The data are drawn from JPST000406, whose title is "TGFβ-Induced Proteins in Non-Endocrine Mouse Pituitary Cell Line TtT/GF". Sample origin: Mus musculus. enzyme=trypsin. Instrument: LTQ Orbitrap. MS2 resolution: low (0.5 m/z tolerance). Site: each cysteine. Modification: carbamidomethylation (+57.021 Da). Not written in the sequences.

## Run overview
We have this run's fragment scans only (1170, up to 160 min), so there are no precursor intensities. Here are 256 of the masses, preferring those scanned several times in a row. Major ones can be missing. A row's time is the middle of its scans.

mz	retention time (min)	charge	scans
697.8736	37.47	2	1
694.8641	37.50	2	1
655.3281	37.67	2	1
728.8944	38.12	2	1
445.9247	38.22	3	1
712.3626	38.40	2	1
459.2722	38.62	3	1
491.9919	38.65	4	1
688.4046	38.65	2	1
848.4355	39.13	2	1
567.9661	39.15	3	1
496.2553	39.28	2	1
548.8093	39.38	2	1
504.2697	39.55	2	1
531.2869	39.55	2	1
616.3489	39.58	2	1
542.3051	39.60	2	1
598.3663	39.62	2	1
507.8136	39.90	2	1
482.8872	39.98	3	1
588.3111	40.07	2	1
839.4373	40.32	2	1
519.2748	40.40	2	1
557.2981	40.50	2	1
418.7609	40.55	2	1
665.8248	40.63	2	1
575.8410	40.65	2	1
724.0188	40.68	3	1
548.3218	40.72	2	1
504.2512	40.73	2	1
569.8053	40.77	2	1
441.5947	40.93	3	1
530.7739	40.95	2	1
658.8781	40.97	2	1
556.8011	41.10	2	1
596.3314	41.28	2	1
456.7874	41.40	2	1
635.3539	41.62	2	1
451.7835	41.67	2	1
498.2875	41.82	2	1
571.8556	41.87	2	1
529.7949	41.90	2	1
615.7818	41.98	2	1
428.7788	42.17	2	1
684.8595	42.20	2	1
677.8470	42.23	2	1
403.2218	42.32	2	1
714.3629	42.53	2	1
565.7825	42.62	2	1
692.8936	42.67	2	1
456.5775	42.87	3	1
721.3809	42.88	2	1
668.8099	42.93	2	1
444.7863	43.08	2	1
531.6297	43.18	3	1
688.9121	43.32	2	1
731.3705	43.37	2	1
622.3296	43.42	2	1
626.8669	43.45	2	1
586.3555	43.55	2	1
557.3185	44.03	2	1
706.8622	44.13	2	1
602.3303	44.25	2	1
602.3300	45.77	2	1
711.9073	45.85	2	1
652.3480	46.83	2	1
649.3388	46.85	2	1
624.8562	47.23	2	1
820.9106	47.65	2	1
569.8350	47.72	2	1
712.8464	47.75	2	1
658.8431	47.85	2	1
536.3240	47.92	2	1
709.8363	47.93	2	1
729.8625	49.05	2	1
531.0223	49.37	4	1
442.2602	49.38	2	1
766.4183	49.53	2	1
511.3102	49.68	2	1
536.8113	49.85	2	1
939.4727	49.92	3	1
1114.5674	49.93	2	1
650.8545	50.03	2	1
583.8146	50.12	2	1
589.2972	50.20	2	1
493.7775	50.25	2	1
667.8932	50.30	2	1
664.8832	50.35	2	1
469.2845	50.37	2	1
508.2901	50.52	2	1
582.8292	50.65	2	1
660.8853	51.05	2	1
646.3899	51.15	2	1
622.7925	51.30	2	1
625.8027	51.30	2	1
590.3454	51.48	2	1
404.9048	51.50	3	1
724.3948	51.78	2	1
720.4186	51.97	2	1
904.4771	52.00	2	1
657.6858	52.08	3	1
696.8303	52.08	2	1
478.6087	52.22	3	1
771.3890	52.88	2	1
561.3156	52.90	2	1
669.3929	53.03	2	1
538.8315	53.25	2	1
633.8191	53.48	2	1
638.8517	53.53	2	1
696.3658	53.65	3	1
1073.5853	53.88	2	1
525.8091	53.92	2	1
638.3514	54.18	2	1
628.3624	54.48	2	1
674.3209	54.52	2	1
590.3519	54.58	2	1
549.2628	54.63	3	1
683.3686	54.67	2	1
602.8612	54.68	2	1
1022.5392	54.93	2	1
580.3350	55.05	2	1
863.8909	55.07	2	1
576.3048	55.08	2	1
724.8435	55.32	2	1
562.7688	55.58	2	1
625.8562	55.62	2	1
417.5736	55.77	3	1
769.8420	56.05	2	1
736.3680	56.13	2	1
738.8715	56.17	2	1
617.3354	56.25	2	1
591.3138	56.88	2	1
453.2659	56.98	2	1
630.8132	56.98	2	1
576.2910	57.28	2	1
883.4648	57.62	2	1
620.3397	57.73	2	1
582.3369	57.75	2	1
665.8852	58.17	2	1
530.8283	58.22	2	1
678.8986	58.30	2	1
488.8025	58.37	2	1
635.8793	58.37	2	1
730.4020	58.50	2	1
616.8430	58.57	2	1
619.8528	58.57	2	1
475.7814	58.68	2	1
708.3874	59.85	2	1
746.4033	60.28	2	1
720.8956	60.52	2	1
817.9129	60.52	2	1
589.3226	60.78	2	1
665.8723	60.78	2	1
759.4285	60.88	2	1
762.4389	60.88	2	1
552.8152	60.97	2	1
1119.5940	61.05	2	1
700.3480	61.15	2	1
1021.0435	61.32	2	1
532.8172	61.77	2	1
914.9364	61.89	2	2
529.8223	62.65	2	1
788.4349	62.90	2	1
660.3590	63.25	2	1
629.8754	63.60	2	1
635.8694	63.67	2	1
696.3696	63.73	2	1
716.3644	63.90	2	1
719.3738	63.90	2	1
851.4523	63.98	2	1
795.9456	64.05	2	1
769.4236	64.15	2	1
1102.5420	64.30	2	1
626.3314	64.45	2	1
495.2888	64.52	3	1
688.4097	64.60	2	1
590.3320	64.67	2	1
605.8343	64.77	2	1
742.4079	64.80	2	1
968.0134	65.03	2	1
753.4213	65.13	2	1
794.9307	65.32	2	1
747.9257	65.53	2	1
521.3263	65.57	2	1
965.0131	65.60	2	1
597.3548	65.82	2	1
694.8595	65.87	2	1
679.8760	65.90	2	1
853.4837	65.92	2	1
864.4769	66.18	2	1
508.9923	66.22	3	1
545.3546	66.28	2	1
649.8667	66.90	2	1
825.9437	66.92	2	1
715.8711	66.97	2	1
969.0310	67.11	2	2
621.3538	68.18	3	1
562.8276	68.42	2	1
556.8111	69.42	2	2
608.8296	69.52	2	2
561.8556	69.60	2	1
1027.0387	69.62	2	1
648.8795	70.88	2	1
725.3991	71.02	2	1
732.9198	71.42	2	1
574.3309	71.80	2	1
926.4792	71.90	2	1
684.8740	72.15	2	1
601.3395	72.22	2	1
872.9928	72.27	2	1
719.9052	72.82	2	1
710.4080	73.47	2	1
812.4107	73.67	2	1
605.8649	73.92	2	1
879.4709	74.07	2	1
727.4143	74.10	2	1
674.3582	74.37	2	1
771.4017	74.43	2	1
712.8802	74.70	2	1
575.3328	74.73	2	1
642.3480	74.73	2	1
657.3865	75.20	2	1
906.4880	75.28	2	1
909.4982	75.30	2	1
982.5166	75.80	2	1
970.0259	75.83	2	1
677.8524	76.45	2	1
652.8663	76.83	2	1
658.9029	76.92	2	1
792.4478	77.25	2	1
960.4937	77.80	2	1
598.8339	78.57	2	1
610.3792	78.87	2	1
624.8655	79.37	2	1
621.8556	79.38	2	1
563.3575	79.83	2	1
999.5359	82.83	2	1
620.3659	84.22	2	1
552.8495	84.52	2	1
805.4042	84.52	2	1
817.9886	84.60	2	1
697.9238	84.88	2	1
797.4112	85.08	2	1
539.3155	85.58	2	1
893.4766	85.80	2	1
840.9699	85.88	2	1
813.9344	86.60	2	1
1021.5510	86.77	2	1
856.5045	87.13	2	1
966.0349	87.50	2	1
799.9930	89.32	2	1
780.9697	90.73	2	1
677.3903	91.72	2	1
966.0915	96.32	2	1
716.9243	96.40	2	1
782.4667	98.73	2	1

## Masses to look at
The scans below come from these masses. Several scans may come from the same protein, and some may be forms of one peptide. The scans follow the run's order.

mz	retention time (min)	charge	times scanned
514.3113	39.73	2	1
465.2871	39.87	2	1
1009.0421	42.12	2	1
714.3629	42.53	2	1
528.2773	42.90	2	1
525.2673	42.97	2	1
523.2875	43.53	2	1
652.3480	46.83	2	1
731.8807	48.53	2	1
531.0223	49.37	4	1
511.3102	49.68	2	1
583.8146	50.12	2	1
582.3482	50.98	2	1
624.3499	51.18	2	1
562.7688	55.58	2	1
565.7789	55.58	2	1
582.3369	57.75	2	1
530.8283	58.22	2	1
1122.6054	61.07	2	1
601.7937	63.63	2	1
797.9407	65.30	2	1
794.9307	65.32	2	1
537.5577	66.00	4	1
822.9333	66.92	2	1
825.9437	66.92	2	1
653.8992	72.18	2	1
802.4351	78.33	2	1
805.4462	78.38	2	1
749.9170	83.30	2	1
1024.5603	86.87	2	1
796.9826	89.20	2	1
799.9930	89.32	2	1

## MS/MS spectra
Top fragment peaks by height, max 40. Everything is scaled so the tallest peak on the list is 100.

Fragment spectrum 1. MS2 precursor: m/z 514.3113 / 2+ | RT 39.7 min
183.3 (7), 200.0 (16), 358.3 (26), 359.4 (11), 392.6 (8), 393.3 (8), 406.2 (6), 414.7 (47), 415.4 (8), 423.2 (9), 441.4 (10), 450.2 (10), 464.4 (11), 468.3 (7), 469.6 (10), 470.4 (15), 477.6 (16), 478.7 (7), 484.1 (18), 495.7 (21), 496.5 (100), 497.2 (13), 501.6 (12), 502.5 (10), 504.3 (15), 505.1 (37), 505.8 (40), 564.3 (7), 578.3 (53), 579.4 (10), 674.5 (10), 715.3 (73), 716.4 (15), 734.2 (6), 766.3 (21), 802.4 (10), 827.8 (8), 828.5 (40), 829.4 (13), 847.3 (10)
What each peak is:
  464.4 y(4)
  578.3 y(5) +N
  715.3 y(6) +H
  358.3 y(6)++
  828.5 y(7) +I
  414.7 y(7)++
  200.0 b(2) +AQ
  450.2 b(4) +IH
  564.3 b(5) +N
  734.2 b(7) +GI
  847.3 b(8) +L
  505.1 p-H2O++
  579.4 y(5) M+1
  716.4 y(6) M+1
Possible sequences:
1. AQIHNGILR(+6) (high, 99%)

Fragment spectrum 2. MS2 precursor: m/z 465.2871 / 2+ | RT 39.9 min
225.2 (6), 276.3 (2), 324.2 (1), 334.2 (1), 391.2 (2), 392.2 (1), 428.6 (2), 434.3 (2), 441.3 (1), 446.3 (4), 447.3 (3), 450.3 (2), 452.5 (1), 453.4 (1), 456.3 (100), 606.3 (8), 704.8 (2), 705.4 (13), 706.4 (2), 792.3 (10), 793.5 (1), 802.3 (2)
What each peak is:
  450.3 y(4)
  606.3 y(6) +GV
  705.4 y(7) +V
  792.3 y(8) +S
  225.2 b(2) +HS
  456.3 p-H2O++
  706.4 y(7) M+1
  793.5 y(8) M+1
Possible sequences:
1. HSVGVVIGR(+6) (high, 98%)

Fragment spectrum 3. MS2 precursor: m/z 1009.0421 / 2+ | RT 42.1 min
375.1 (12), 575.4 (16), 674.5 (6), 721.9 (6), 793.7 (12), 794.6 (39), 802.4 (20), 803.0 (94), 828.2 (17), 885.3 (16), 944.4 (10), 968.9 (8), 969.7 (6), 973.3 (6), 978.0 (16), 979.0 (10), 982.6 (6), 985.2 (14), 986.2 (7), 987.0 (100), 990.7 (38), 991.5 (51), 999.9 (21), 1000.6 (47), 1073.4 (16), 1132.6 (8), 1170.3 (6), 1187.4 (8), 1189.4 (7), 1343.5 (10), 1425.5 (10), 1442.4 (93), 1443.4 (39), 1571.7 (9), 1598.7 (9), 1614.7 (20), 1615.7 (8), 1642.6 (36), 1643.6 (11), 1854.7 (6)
What each peak is:
  375.1 y(3) +PPR(+6)
  828.2 y(8)
  885.3 y(9) +G
  1073.4 y(11) +ST
  1187.4 y(12) +N
  1442.4 y(15) +PGT
  721.9 y(15)++
  803.0 y(16)++ +R(+6)
  575.4 b(5)
  944.4 b(9)
  1132.6 b(11) +ST
  1189.4 b(12) +G
  1343.5 b(14) +PG
  1571.7 b(16) +PM
  1642.6 b(17) +A
  1170.3 y(12)-NH3
  1425.5 y(15)-NH3
  793.7 y(16)-H2O++
  802.4 a(8)
  1614.7 a(17)
  999.9 p-H2O++
  1443.4 y(15) M+1
  1643.6 b(17) M+1
Possible sequences:
1. IVAER(+6)PGTNSTGPGPMAPPR(+6) (high, 99%)

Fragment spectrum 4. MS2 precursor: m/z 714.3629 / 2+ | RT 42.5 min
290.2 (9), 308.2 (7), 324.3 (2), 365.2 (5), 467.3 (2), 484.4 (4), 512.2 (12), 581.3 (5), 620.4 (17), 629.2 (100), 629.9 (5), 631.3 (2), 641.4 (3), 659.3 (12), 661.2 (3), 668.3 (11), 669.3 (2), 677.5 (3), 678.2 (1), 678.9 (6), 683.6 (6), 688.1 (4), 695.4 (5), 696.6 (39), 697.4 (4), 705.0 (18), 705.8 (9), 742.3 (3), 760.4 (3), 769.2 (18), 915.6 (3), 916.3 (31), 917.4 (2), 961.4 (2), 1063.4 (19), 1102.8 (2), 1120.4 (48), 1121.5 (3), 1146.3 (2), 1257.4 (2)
What each peak is:
  467.3 y(4)
  581.3 y(5) +N
  668.3 y(6) +S
  769.2 y(7) +T
  916.3 y(8) +F
  1063.4 y(9) +F
  1120.4 y(10) +G
  629.2 y(11)++ +H
  678.9 y(12)++ +V
  308.2 b(3) +AVH
  365.2 b(4) +G
  512.2 b(5) +F
  659.3 b(6) +F
  760.4 b(7) +T
  961.4 b(9) +SN
  1146.3 b(11) +NA
  620.4 y(11)-H2O++
  290.2 b(3)-H2O
  742.3 b(7)-H2O
  484.4 a(5)
  631.3 a(6)
  705.0 p-H2O++
  669.3 y(6) M+1
  917.4 y(8) M+1
  1121.5 y(10) M+1
Possible sequences:
1. AVHGFFTSNNATR(+6) (high, 99%)

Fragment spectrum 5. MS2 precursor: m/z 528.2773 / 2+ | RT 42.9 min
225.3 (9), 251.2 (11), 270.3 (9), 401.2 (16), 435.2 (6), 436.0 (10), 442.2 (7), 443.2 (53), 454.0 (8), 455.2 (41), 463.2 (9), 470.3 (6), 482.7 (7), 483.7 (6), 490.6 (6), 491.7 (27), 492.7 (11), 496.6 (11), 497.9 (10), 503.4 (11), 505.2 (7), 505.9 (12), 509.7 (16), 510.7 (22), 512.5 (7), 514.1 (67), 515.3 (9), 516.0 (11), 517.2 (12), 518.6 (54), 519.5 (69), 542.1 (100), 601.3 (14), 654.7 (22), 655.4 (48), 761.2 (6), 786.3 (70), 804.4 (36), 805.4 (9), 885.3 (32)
What each peak is:
  455.2 y(3) +CNR(+6)
  542.1 y(4) +S
  655.4 y(5) +I
  786.3 y(6) +M
  885.3 y(7) +V
  443.2 y(7)++
  270.3 b(3) +AVV
  401.2 b(4) +M
  514.1 b(5) +I
  601.3 b(6) +S
  761.2 b(7) +C
  519.5 p-H2O++
Possible sequences:
1. AVVMISCNR(+6) (high, 99%)

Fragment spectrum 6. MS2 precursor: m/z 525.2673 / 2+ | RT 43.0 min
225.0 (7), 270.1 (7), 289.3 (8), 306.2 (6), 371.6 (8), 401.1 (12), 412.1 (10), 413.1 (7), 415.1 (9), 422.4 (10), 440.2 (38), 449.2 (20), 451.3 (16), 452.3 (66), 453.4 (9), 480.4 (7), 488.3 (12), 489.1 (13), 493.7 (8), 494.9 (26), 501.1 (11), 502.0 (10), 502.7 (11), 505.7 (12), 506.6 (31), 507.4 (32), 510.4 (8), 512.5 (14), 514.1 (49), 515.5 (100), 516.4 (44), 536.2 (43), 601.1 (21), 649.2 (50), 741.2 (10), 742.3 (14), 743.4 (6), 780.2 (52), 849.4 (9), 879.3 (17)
Compared with scan 5, the neutral mass is about 6.02 Da lighter. Recurring here: that scan's b(3), b(4), b(5) and b(6). Moved by the same mass: that scan's y(3) to 449.2, y(4) to 536.2, y(5) to 649.2, y(6) to 780.2, y(7) to 879.3.
What each peak is:
  449.2 y(3) +CNR
  536.2 y(4) +S
  649.2 y(5) +I
  780.2 y(6) +M
  879.3 y(7) +V
  440.2 y(7)++
  270.1 b(3) +AVV
  401.1 b(4) +M
  514.1 b(5) +I
  601.1 b(6) +S
Possible sequences:
1. AVVMISCNR (high, 99%)

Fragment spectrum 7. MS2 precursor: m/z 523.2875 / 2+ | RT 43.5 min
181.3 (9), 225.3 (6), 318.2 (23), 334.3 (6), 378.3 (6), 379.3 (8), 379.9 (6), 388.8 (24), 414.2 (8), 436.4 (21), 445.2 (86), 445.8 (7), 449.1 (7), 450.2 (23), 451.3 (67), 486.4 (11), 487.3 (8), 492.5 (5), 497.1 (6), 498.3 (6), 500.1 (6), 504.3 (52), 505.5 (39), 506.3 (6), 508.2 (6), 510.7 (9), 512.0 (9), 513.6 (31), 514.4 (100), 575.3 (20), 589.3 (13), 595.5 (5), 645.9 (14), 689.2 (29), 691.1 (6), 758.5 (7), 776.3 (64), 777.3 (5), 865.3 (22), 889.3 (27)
What each peak is:
  181.3 y(1) +R(+6)
  318.2 y(2) +H
  504.3 y(3) +W
  575.3 y(4) +A
  689.2 y(5) +N
  776.3 y(6) +S
  388.8 y(6)++
  889.3 y(7) +L
  445.2 y(7)++
  865.3 b(8)
  436.4 y(7)-H2O++
  514.4 p-H2O++
  777.3 y(6) M+1
Possible sequences:
1. GVLSNAWHR(+6) (high, 99%)

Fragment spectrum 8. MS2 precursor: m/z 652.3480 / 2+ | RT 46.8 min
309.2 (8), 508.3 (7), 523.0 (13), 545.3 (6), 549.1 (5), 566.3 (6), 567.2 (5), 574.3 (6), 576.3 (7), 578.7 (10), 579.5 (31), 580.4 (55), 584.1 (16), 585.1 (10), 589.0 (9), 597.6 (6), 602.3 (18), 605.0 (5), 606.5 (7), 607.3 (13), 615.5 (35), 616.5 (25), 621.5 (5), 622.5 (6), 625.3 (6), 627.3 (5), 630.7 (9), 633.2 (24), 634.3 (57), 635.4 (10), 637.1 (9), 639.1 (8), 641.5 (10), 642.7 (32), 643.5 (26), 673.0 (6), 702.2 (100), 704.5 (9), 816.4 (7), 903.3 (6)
What each peak is:
  309.2 y(3) +GAR(+6)
  508.3 y(5) +AQ
  702.2 y(7) +PP
  816.4 y(8) +N
  545.3 y(10)++ +WS
  602.3 b(5)
  584.1 b(5)-H2O
  574.3 a(5)
Possible sequences:
1. ITWSNPPAQGAR(+6) (high, 99%)

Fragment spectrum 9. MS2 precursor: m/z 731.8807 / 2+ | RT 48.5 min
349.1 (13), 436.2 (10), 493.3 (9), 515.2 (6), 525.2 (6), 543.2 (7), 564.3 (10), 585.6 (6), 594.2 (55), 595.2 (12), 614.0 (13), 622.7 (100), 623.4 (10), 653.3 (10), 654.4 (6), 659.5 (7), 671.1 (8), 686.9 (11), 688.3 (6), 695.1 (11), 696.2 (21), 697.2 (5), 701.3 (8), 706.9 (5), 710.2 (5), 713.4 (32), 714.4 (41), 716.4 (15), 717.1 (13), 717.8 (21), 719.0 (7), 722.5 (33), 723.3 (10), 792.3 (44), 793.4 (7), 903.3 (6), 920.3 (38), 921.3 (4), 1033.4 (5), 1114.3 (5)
What each peak is:
  349.1 y(3) +PAR(+6)
  436.2 y(4) +S
  493.3 y(5) +G
  564.3 y(6) +A
  792.3 y(9) +GGN
  920.3 y(10) +Q
  1033.4 y(11) +L
  594.2 y(13)++ +PG
  622.7 y(14)++ +G
  696.2 y(15)++ +F
  543.2 b(6)
  671.1 b(7) +Q
  1114.3 b(13)
  903.3 y(10)-NH3
  614.0 y(14)-H2O++
  525.2 b(6)-H2O
  653.3 b(7)-H2O
  710.2 b(8)-H2O
  515.2 a(6)
  722.5 p-H2O++
  793.4 y(9) M+1
  921.3 y(10) M+1
Possible sequences:
1. AFGPGLQGGNAGSPAR(+6) (high, 99%)

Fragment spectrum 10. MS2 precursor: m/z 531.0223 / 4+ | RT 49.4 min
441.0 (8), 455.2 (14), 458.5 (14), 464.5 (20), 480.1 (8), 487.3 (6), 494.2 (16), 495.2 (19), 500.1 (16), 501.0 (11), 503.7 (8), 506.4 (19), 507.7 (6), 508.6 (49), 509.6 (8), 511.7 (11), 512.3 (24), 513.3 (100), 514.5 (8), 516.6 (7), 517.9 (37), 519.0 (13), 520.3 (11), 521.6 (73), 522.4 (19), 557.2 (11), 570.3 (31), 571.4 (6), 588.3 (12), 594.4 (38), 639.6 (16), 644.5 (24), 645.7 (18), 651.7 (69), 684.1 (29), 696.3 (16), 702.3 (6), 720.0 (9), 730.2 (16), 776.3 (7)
What each peak is:
  570.3 y(6)
  730.2 y(7) +C
  594.4 y(17)+++
  651.7 y(19)+++ +GD
  696.3 b(14)++
  776.3 b(15)++ +C
  517.9 b(15)+++
  588.3 y(11)++ or b(17)+++
  571.4 y(6) M+1
Possible sequences:
1. APGDVHSGKPTCALCPLVGGK (fairly high, 90%)

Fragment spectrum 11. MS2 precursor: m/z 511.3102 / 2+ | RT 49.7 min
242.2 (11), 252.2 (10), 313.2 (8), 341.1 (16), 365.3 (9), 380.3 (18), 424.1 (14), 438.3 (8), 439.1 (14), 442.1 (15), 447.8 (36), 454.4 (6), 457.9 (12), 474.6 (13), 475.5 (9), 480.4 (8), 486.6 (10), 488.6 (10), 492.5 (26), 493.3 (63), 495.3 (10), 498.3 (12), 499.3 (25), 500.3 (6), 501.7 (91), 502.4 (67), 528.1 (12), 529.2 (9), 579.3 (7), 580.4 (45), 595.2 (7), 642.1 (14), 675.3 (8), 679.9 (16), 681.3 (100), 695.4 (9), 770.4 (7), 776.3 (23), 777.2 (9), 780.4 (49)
What each peak is:
  252.2 y(2) +AR(+6)
  380.3 y(3) +Q
  493.3 y(4) +L
  580.4 y(5) +S
  681.3 y(6) +T
  780.4 y(7) +V
  447.8 y(8)++ +I
  242.2 b(3) +AGI
  341.1 b(4) +V
  442.1 b(5) +T
  770.4 b(8) +SLQ
  424.1 b(5)-H2O
  313.2 a(4)
  502.4 p-H2O++
Possible sequences:
1. AGIVTSLQAR(+6) (high, 99%)

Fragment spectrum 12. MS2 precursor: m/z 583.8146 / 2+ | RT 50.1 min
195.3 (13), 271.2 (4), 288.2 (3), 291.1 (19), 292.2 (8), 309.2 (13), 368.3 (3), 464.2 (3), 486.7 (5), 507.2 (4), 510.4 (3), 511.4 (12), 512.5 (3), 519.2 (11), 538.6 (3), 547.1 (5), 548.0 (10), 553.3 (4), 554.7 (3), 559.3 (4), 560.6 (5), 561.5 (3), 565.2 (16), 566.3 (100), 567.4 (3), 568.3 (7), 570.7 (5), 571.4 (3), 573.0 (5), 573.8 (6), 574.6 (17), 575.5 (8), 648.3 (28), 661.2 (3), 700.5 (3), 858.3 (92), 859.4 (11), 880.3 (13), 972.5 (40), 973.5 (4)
What each peak is:
  464.2 y(3) +PWR(+6)
  648.3 y(5) +PS
  858.3 y(7) +PL
  972.5 y(8) +N
  486.7 y(8)++
  195.3 b(2) +GH
  309.2 b(3) +N
  519.2 b(5) +PL
  291.1 b(3)-H2O
  574.6 p-H2O++
  859.4 y(7) M+1
  973.5 y(8) M+1
Possible sequences:
1. GHNPLPSPWR(+6) (medium, 65%)

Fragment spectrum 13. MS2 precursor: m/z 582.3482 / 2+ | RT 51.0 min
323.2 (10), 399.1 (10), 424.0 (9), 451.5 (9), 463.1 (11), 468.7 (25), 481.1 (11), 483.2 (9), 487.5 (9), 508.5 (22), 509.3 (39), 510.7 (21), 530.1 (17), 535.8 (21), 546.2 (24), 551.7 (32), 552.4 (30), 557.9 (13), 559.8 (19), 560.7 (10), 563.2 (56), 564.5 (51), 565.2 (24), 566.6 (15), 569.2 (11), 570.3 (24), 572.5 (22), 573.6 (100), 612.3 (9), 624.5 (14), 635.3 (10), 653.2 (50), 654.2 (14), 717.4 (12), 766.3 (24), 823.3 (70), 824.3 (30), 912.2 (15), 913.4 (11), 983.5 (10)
What each peak is:
  424.0 y(4)
  552.4 y(5) +Q
  653.2 y(6) +T
  766.3 y(7) +L
  823.3 y(8) +G
  468.7 y(9)++ +I
  612.3 b(7)
  912.2 b(10) +QTA
  983.5 b(11) +A
  323.2 y(3) or b(4)-H2O
  573.6 p-H2O++
  654.2 y(6) M+1
  824.3 y(8) M+1
Possible sequences:
1. AGVIGLTQTAAR(+6) (high, 99%)

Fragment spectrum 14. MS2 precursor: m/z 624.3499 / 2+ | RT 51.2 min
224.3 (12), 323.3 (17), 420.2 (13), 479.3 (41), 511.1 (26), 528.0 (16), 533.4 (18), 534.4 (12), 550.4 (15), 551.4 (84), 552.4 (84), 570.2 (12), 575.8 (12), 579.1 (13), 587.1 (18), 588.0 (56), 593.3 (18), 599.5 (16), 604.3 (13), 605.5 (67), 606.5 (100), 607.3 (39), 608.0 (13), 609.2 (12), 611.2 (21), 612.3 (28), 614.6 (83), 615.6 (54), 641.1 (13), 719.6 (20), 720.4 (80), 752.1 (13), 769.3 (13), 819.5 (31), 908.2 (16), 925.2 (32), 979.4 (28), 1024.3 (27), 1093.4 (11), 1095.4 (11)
What each peak is:
  224.3 y(2) +AK(+6)
  323.3 y(3) +V
  479.3 y(5) +GV
  607.3 y(6) +Q
  720.4 y(7) +I
  819.5 y(8) +V
  979.4 y(9) +C
  1093.4 y(10) +N
  528.0 b(5)
  641.1 b(6) +I
  769.3 b(7) +Q
  1024.3 b(10) +GVV
  1095.4 b(11) +A
  511.1 b(5)-NH3
Possible sequences:
1. GPNCVIQGVVAK(+6) (high, 99%)

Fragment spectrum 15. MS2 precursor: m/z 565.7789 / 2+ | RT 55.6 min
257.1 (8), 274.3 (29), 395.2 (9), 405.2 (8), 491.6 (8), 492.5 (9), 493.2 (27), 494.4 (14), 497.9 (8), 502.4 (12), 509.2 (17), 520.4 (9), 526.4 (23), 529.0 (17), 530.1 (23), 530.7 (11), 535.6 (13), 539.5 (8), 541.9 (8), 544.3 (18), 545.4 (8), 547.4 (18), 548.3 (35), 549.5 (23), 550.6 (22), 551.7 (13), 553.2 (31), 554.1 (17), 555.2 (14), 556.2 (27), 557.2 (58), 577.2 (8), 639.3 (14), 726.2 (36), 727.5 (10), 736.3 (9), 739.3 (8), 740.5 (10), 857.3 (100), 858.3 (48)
What each peak is:
  395.2 y(3) +QNK(+6)
  526.4 y(4) +M
  639.3 y(5) +L
  726.2 y(6) +S
  857.3 y(7) +M
  274.3 b(2) +LC
  405.2 b(3) +M
  736.3 b(6) +SLM
  577.2 a(5)
  509.2 y(8)++ or y(4)-NH3
  557.2 p-H2O++
  858.3 y(7) M+1
Possible sequences:
1. LCMSLMQNK(+6) (high, 99%)

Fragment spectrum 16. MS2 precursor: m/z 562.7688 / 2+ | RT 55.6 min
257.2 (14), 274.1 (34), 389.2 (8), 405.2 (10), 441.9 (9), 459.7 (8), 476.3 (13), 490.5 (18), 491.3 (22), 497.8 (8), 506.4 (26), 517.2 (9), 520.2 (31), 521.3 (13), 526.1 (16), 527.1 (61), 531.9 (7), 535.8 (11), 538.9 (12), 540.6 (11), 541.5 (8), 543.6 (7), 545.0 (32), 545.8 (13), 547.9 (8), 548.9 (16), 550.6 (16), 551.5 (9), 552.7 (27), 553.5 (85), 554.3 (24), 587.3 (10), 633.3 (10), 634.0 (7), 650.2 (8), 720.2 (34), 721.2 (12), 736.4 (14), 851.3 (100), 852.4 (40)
Against scan 15, the neutral mass is about 6.02 Da lighter. Recurring here: scan 15's b(2) and b(3). Shifted by that mass: that scan's y(3) to 389.2, y(4) to 520.2, y(5) to 633.3, y(6) to 720.2, y(7) to 851.3.
What each peak is:
  389.2 y(3) +QNK
  520.2 y(4) +M
  633.3 y(5) +L
  720.2 y(6) +S
  851.3 y(7) +M
  506.4 y(8)++ +C
  274.1 b(2) +LC
  405.2 b(3) +M
  587.3 b(5)-H2O
  553.5 p-H2O++
  521.3 y(4) M+1
  721.2 y(6) M+1
  852.4 y(7) M+1
Possible sequences:
1. LCMSLMQNK (high, 99%)

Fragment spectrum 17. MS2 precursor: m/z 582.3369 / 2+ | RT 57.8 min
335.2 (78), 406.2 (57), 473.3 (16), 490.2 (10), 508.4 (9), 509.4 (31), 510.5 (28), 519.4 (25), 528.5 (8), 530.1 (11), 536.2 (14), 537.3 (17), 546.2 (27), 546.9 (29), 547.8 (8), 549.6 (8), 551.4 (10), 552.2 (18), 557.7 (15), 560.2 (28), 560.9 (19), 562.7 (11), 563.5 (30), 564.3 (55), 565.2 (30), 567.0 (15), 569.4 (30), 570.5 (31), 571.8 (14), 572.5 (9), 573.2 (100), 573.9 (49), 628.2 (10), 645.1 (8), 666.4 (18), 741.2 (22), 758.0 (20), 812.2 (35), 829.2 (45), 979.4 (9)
What each peak is:
  335.2 y(3) +PGR(+6)
  406.2 y(4) +A
  519.4 y(5) +L
  666.4 y(6) +F
  979.4 y(9) +ANQ
  490.2 y(9)++
  546.9 y(10)++ +L
  645.1 b(6)
  829.2 b(8) +LA
  628.2 b(6)-NH3
  573.2 p-H2O++
Possible sequences:
1. ALANQFLAPGR(+6) (high, 99%)

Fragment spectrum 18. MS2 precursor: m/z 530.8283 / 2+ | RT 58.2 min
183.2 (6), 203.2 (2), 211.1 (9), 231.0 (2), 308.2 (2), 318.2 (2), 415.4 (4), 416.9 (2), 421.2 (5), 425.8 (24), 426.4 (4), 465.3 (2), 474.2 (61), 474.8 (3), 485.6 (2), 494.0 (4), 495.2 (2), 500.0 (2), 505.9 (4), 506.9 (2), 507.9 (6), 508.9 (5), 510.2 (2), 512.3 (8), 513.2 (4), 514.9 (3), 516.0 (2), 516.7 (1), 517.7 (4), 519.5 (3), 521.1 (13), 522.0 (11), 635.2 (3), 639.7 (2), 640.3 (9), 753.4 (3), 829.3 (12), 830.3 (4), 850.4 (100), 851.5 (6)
What each peak is:
  640.3 y(6)
  753.4 y(7) +I
  850.4 y(8) +P
  425.8 y(8)++
  474.2 y(9)++ +P
  211.1 b(2) +LP
  308.2 b(3) +P
  421.2 b(4) +I
  635.2 b(6) +LT
  183.2 a(2)
  851.5 y(8) M+1
Possible sequences:
1. LPPILTSASR(+6) (high, 99%)

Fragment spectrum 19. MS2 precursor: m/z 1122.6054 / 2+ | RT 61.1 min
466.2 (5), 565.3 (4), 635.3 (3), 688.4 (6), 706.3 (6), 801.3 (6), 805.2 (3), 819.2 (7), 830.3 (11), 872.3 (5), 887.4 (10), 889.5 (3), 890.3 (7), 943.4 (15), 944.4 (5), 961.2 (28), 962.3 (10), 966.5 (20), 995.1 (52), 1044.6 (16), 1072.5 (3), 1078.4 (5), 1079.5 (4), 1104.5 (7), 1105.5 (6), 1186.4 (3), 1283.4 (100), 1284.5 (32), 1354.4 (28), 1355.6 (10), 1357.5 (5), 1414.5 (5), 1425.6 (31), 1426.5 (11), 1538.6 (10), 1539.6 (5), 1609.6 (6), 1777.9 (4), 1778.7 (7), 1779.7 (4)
What each peak is:
  466.2 y(6)
  830.3 y(10)
  887.4 y(11) +G
  1072.5 y(14) +GGA
  1186.4 y(16) +GG
  1283.4 y(17) +P
  1354.4 y(18) +A
  1425.6 y(19) +A
  1538.6 y(20) +I
  1609.6 y(21) +A
  805.2 y(21)++
  1777.9 y(23) +PA
  889.5 y(23)++
  966.5 y(25)++ +PG
  995.1 y(26)++ +G
  1044.6 y(27)++ +V
  635.3 b(8)
  706.3 b(9) +A
  819.2 b(10) +I
  890.3 b(11) +A
  961.2 b(12) +A
  1357.5 b(18)
  1414.5 b(19) +G
  1778.7 b(23)
  688.4 b(9)-H2O
  801.3 b(10)-H2O
  872.3 b(11)-H2O
  943.4 b(12)-H2O
  944.4 b(12)-H2O M+1
  962.3 b(12) M+1
  1284.5 y(17) M+1
  1355.6 y(18) M+1
  1426.5 y(19) M+1
  1539.6 y(20) M+1
  1779.7 b(23) M+1
Possible sequences:
1. GVVGPGPAAIAAPGGGGAGPPAVGGGGGR(+6) (high, 99%)

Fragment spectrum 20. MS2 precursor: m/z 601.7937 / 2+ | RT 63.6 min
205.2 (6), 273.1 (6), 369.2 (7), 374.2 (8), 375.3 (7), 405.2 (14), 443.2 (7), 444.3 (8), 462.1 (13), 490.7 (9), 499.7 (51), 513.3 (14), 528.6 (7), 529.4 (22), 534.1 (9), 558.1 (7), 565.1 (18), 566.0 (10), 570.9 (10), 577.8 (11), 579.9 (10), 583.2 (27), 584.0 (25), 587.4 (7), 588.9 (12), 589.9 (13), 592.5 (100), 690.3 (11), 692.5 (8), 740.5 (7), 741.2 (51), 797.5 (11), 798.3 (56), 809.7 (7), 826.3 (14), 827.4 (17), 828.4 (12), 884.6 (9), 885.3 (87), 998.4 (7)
What each peak is:
  369.2 y(3) +GMR(+6)
  513.3 y(5) +GS
  741.2 y(7) +PM
  798.3 y(8) +G
  885.3 y(9) +S
  443.2 y(9)++
  998.4 y(10) +L
  499.7 y(10)++
  205.2 b(2) +GF
  405.2 b(4) +LS
  462.1 b(5) +G
  690.3 b(7) +PM
  444.3 b(5)-H2O
  592.5 p-H2O++
Possible sequences:
1. GFLSGPMGSGMR(+6) (high, 99%)

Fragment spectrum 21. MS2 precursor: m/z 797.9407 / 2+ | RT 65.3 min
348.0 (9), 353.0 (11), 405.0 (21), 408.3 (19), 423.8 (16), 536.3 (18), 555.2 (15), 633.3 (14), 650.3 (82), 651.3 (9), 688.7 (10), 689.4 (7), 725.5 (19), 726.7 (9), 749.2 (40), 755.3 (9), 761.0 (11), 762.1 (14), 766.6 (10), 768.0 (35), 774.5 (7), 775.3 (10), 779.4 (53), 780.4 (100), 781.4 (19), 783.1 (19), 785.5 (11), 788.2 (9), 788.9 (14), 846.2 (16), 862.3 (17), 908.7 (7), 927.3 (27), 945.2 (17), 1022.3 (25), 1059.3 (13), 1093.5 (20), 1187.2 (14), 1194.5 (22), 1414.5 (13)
What each peak is:
  408.3 y(3) +NLR(+6)
  536.3 y(4) +Q
  650.3 y(5) +N
  749.2 y(6) +V
  862.3 y(7) +L
  1022.3 y(8) +C
  1093.5 y(9) +A
  1194.5 y(10) +T
  846.2 b(8)
  945.2 b(9) +V
  1059.3 b(10) +N
  1187.2 b(11) +Q
  1414.5 b(13) +NL
  633.3 y(5)-NH3
  555.2 b(6)-H2O
  927.3 b(9)-H2O
  788.9 p-H2O++
  651.3 y(5) M+1
Possible sequences:
1. VTSLTACLVNQNLR(+6) (high, 99%)

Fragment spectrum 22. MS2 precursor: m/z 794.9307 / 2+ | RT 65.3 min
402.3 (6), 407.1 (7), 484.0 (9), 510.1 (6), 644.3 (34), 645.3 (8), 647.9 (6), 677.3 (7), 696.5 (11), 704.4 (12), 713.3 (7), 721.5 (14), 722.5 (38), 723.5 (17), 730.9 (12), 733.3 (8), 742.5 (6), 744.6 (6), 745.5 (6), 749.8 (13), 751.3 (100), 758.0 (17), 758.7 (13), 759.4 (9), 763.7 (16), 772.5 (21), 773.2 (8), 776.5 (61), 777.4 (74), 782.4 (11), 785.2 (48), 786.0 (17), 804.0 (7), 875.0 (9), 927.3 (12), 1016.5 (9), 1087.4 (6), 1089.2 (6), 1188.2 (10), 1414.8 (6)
Relative to scan 21, the neutral mass is about 6.02 Da lighter. Recurring here: that scan's b(13). Moved by the same mass: scan 21's y(3) to 402.3, y(5) to 644.3, y(8) to 1016.5, y(9) to 1087.4.
What each peak is:
  402.3 y(3) +NLR
  644.3 y(5) +NQ
  1016.5 y(8) +CLV
  1087.4 y(9) +A
  745.5 y(13)++
  733.3 b(7)
  1414.8 b(13)
  927.3 b(9)-H2O
  645.3 y(5) M+1
Possible sequences:
1. VTSLTACLVNQNLR (fairly high, 90%)

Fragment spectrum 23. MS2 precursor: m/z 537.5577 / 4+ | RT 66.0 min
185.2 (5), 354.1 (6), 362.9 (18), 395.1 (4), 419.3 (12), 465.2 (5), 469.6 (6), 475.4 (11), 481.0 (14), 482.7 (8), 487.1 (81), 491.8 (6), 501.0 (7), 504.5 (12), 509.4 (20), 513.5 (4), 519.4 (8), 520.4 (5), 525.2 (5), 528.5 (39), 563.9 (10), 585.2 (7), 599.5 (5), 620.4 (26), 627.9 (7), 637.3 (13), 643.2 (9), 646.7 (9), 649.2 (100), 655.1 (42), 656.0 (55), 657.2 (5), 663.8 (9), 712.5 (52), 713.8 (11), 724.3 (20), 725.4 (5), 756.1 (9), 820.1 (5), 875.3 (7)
What each peak is:
  395.1 y(4)
  509.4 y(5) +N
  637.3 y(6) +Q
  724.3 y(7) +S
  419.3 y(8)++ +L
  655.1 y(18)+++
  185.2 b(2) +AL
  599.5 b(11)++
  656.0 b(12)++ +L
  712.5 b(13)++ +L
  756.1 b(14)++ +S
  504.5 b(14)+++
  820.1 b(15)++ +Q
  620.4 y(6)-NH3
  475.4 b(13)+++ or b(9)-H2O++
  646.7 b(18)+++ or b(12)-H2O++
  725.4 y(7) M+1
Possible sequences:
1. ALPGHLK(+6)PFETLLSQNQGGK(+6) (high, 99%)

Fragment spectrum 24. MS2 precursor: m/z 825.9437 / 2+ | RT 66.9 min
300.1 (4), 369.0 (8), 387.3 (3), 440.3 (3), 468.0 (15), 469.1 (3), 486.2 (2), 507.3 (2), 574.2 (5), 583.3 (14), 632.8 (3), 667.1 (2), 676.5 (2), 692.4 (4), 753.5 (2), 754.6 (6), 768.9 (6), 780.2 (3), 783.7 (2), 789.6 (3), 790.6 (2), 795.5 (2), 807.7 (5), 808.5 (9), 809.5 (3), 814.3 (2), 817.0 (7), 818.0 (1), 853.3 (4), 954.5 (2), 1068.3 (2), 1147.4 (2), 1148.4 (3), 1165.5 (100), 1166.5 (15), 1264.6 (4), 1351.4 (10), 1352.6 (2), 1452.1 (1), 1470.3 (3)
What each peak is:
  507.3 y(4)
  853.3 y(7) +SCV
  1068.3 y(9) +NT
  1165.5 y(10) +P
  1264.6 y(11) +V
  632.8 y(11)++
  1351.4 y(12) +S
  676.5 y(12)++
  300.1 b(2) +IW
  387.3 b(3) +S
  486.2 b(4) +V
  583.3 b(5) +P
  1147.4 y(10)-H2O
  1148.4 y(10)-NH3
  574.2 y(10)-H2O++
  369.0 b(3)-H2O
  468.0 b(4)-H2O
  780.2 b(7)-H2O
  817.0 p-H2O++
  469.1 b(4)-H2O M+1
  1166.5 y(10) M+1
  1352.6 y(12) M+1
Possible sequences:
1. IWSVPNTSCVQVVR(+6) (high, 99%)

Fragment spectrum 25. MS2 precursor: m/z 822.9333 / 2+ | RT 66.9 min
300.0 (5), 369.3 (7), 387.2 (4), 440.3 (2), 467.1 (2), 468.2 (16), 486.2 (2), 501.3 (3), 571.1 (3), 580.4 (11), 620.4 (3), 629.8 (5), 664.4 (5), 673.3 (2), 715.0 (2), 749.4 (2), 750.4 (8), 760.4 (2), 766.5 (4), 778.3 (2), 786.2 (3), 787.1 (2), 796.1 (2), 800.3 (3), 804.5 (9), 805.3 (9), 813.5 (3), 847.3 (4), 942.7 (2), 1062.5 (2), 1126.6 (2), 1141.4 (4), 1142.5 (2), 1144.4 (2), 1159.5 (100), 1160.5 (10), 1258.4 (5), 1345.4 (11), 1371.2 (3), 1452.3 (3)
Compared with scan 24, this peptide measures about 6.02 Da lighter. The peaks in common include that scan's b(2), b(3) and b(4). Shifted by that mass: that scan's y(4) to 501.3, y(7) to 847.3, y(9) to 1062.5, y(10) to 1159.5, y(11) to 1258.4.
What each peak is:
  501.3 y(4)
  760.4 y(6) +CV
  847.3 y(7) +S
  1062.5 y(9) +NT
  1159.5 y(10) +P
  580.4 y(10)++
  1258.4 y(11) +V
  629.8 y(11)++
  1345.4 y(12) +S
  766.5 y(13)++ +W
  300.0 b(2) +IW
  387.2 b(3) +S
  486.2 b(4) +V
  1144.4 b(10)
  1141.4 y(10)-H2O
  468.2 b(4)-H2O
  1160.5 y(10) M+1
Possible sequences:
1. IWSVPNTSCVQVVR (high, 99%)

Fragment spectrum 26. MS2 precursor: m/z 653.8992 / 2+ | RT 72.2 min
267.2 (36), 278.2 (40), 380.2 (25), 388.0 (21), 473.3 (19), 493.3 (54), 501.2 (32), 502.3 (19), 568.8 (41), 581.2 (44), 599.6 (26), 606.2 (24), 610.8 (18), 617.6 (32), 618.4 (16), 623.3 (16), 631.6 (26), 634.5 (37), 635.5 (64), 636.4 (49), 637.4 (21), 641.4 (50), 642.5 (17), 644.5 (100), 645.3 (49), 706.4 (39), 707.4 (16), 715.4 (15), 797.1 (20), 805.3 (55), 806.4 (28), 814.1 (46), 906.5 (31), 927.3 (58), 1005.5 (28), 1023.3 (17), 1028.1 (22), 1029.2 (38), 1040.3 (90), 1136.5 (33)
What each peak is:
  267.2 y(2) +NK(+6)
  380.2 y(3) +I
  493.3 y(4) +L
  606.2 y(5) +L
  906.5 y(8) +SNV
  1005.5 y(9) +V
  1136.5 y(10) +M
  568.8 y(10)++
  927.3 b(9)
  1040.3 b(10) +I
  644.5 p-H2O++
Possible sequences:
1. AVMVSNVLLINK(+6) (high, 99%)

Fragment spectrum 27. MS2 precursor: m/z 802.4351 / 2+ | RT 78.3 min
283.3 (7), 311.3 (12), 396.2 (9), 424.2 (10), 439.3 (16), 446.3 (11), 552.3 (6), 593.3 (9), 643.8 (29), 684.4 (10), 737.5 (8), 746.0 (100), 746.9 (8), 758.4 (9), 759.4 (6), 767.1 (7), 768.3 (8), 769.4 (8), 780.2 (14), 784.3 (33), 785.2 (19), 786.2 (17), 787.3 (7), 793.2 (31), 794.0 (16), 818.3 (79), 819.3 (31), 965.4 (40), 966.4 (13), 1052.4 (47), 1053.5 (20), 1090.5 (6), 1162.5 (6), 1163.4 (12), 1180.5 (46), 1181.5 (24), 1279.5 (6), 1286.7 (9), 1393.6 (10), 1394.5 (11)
What each peak is:
  446.3 y(4)
  593.3 y(5) +F
  818.3 y(7) +PQ
  965.4 y(8) +F
  1052.4 y(9) +S
  1180.5 y(10) +Q
  1279.5 y(11) +V
  1393.6 y(13) +GG
  746.0 y(14)++ +P
  424.2 b(5)
  552.3 b(6) +Q
  1162.5 y(10)-H2O
  1163.4 y(10)-NH3
  768.3 b(8)-H2O
  396.2 a(5)
  793.2 p-H2O++
  819.3 y(7) M+1
  966.4 y(8) M+1
  1053.5 y(9) M+1
  1181.5 y(10) M+1
Possible sequences:
1. LPGGVQSFPQFSALR (high, 99%)

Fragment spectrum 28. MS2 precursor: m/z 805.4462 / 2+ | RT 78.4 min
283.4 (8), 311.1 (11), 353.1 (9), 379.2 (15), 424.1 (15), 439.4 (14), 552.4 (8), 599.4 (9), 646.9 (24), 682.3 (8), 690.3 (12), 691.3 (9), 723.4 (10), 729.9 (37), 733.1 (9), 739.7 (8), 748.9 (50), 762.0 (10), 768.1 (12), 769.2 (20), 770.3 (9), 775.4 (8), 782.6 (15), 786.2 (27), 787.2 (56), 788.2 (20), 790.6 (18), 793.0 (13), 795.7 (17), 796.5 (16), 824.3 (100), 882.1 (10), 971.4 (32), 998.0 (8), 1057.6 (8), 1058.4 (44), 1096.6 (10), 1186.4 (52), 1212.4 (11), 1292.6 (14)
Compared with scan 27, this peptide measures about 6.02 Da heavier. The peaks in common include scan 27's b(5). Moved by the same mass, divided by the ion's charge: that scan's y(7) to 824.3, y(8) to 971.4, y(9) to 1058.4, y(10) to 1186.4, y(14)++ to 748.9.
What each peak is:
  824.3 y(7)
  971.4 y(8) +F
  1058.4 y(9) +S
  1186.4 y(10) +Q
  748.9 y(14)++
  424.1 b(5)
  786.2 b(8) +QSF
  739.7 y(14)-H2O++
  768.1 b(8)-H2O
  769.2 b(8)-NH3
  770.3 b(8)-NH3 M+1
Possible sequences:
1. LPGGVQSFPQFSALR(+6) (fairly high, 90%)

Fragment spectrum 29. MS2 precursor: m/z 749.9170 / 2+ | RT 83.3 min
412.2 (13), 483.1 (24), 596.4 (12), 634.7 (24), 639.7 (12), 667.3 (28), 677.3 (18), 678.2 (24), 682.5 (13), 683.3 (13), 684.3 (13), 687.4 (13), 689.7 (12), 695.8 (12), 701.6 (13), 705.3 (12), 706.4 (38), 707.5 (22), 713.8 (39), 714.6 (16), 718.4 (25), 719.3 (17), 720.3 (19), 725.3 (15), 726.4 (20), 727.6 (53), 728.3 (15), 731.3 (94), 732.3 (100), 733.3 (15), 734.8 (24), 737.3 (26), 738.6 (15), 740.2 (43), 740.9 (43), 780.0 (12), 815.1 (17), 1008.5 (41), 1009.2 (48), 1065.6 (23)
What each peak is:
  412.2 y(3) +QMK(+6)
  483.1 y(4) +A
  596.4 y(5) +L
  667.3 y(6) +A
  1008.5 y(9) +NNI
  740.9 p-H2O++
Possible sequences:
1. MVFINNIALAQMK(+6) (high, 99%)

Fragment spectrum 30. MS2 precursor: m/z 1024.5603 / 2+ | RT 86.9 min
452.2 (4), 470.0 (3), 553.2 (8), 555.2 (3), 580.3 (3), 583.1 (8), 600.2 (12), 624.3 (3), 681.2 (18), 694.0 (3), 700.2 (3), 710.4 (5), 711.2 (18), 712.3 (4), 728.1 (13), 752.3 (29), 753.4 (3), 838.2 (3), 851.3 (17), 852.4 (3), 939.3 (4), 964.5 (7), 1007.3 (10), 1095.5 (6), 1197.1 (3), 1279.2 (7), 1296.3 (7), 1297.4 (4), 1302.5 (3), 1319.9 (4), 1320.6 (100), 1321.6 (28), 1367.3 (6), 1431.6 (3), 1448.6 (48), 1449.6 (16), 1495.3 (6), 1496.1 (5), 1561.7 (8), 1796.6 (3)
What each peak is:
  452.2 y(4)
  553.2 y(5) +T
  624.3 y(6) +A
  681.2 y(7) +G
  752.3 y(8) +A
  851.3 y(9) +V
  964.5 y(10) +L
  1095.5 y(11) +M
  1320.6 y(13) +PQ
  1448.6 y(14) +Q
  1561.7 y(15) +I
  838.2 y(16)++ +N
  939.3 y(18)++ +MA
  600.2 b(6)
  728.1 b(7) +Q
  1296.3 b(12)
  1367.3 b(13) +A
  1796.6 b(18)
  1302.5 y(13)-H2O
  1431.6 y(14)-NH3
  470.0 b(5)-NH3
  583.1 b(6)-NH3
  710.4 b(7)-H2O
  711.2 b(7)-NH3
  700.2 a(7)
  712.3 b(7)-NH3 M+1
  753.4 y(8) M+1
  852.4 y(9) M+1
  1297.4 b(12) M+1
  1321.6 y(13) M+1
  1449.6 y(14) M+1
Possible sequences:
1. VAMANIQPQMLVAGATSIAR(+6) (high, 99%)

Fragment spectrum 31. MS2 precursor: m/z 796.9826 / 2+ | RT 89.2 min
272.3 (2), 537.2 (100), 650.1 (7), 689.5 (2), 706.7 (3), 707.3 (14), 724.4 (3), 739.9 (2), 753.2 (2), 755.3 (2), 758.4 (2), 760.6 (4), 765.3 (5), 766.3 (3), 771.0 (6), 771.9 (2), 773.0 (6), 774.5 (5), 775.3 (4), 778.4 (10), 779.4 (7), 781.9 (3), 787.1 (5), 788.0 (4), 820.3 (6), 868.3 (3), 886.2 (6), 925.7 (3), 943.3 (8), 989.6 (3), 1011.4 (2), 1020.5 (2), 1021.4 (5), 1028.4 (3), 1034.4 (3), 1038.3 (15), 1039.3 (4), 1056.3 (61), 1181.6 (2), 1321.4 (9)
What each peak is:
  537.2 y(5)
  650.1 y(6) +I
  707.3 y(7) +G
  820.3 y(8) +I
  1034.4 y(10) +TL
  886.2 b(8)
  943.3 b(9) +G
  1056.3 b(10) +I
  1321.4 b(13) +PPA
  755.3 b(7)-H2O
  868.3 b(8)-H2O
  1038.3 b(10)-H2O
  1028.4 a(10)
Possible sequences:
1. LLGQFTLIGIPPAPR (high, 99%)

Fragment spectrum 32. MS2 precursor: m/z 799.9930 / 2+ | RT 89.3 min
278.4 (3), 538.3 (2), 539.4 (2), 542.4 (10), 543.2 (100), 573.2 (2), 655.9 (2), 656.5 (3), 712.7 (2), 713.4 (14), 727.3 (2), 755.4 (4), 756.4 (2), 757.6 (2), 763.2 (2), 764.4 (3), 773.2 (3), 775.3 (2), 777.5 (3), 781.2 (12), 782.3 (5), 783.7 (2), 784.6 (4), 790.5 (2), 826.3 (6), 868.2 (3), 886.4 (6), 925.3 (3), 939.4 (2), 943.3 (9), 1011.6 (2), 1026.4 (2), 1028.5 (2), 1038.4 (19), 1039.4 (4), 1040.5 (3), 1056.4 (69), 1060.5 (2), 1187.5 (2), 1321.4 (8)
Against scan 31, this peptide measures about 6.02 Da heavier. Recurring here: scan 31's b(8), b(9), b(10) and b(13). Shifted by that mass: scan 31's y(5) to 543.2, y(6) to 656.5, y(7) to 713.4, y(8) to 826.3.
What each peak is:
  543.2 y(5)
  656.5 y(6) +I
  713.4 y(7) +G
  826.3 y(8) +I
  773.2 b(7)
  886.4 b(8) +I
  943.3 b(9) +G
  1056.4 b(10) +I
  1321.4 b(13) +PPA
  542.4 b(5)-NH3
  755.4 b(7)-H2O
  868.2 b(8)-H2O
  925.3 b(9)-H2O
  1038.4 b(10)-H2O
  1028.5 a(10)
Possible sequences:
1. LLGQFTLIGIPPAPR(+6) (high, 99%)

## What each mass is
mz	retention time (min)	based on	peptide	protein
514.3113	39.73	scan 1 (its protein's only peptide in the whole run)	AQIHNGILR(+6)	Hspg2 (rests on one peptide)
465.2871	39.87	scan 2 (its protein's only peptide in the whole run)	HSVGVVIGR(+6)	Khsrp (rests on one peptide)
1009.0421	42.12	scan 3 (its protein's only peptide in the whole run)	IVAER(+6)PGTNSTGPGPMAPPR(+6)	Trim28 (rests on one peptide)
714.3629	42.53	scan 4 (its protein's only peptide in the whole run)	AVHGFFTSNNATR(+6)	Psmd3 (rests on one peptide)
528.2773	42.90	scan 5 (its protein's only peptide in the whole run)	AVVMISCNR(+6)	M6pr (rests on one peptide)
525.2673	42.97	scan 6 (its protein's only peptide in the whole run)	AVVMISCNR	M6pr (rests on one peptide)
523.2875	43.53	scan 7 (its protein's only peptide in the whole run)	GVLSNAWHR(+6)	Suox (rests on one peptide)
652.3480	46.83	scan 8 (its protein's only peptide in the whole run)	ITWSNPPAQGAR(+6)	Got1 (rests on one peptide)
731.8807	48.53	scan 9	AFGPGLQGGNAGSPAR(+6)	Flna
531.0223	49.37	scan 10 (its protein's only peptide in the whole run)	APGDVHSGKPTCALCPLVGGK	Trim56 (rests on one peptide)
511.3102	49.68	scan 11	AGIVTSLQAR(+6)	Mcm2
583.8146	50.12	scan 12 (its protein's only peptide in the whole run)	GHNPLPSPWR(+6) (uncertain)	Qars1, if the peptide is right (rests on one peptide)
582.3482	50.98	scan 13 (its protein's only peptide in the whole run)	AGVIGLTQTAAR(+6)	Hsd17b8 (rests on one peptide)
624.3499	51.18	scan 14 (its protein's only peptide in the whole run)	GPNCVIQGVVAK(+6)	Smchd1 (rests on one peptide)
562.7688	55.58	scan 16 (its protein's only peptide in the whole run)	LCMSLMQNK	Psmd1 (rests on one peptide)
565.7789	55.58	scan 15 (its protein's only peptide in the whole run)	LCMSLMQNK(+6)	Psmd1 (rests on one peptide)
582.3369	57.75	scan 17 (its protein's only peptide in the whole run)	ALANQFLAPGR(+6)	Use1 (rests on one peptide)
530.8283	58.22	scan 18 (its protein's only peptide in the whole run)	LPPILTSASR(+6)	Coasy (rests on one peptide)
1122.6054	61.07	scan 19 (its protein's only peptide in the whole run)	GVVGPGPAAIAAPGGGGAGPPAVGGGGGR(+6)	Osbp (rests on one peptide)
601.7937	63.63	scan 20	GFLSGPMGSGMR(+6)	Myef2
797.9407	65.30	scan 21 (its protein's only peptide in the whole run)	VTSLTACLVNQNLR(+6)	Thy1 (rests on one peptide)
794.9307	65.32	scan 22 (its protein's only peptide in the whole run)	VTSLTACLVNQNLR	Thy1 (rests on one peptide)
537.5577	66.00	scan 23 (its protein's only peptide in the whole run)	ALPGHLK(+6)PFETLLSQNQGGK(+6)	Gstp2 (or a close relative) (rests on one peptide)
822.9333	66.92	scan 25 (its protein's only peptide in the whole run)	IWSVPNTSCVQVVR	Prpf19 (rests on one peptide)
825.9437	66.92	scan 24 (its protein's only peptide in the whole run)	IWSVPNTSCVQVVR(+6)	Prpf19 (rests on one peptide)
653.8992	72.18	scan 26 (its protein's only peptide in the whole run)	AVMVSNVLLINK(+6)	Gda (rests on one peptide)
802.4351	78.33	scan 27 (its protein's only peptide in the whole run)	LPGGVQSFPQFSALR	Huwe1 (rests on one peptide)
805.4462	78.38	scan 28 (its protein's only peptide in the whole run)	LPGGVQSFPQFSALR(+6)	Huwe1 (rests on one peptide)
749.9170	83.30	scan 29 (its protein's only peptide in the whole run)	MVFINNIALAQMK(+6)	Lrpprc (rests on one peptide)
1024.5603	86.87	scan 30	VAMANIQPQMLVAGATSIAR(+6)	Vcl
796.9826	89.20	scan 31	LLGQFTLIGIPPAPR	Hspa9
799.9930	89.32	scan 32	LLGQFTLIGIPPAPR(+6)	Hspa9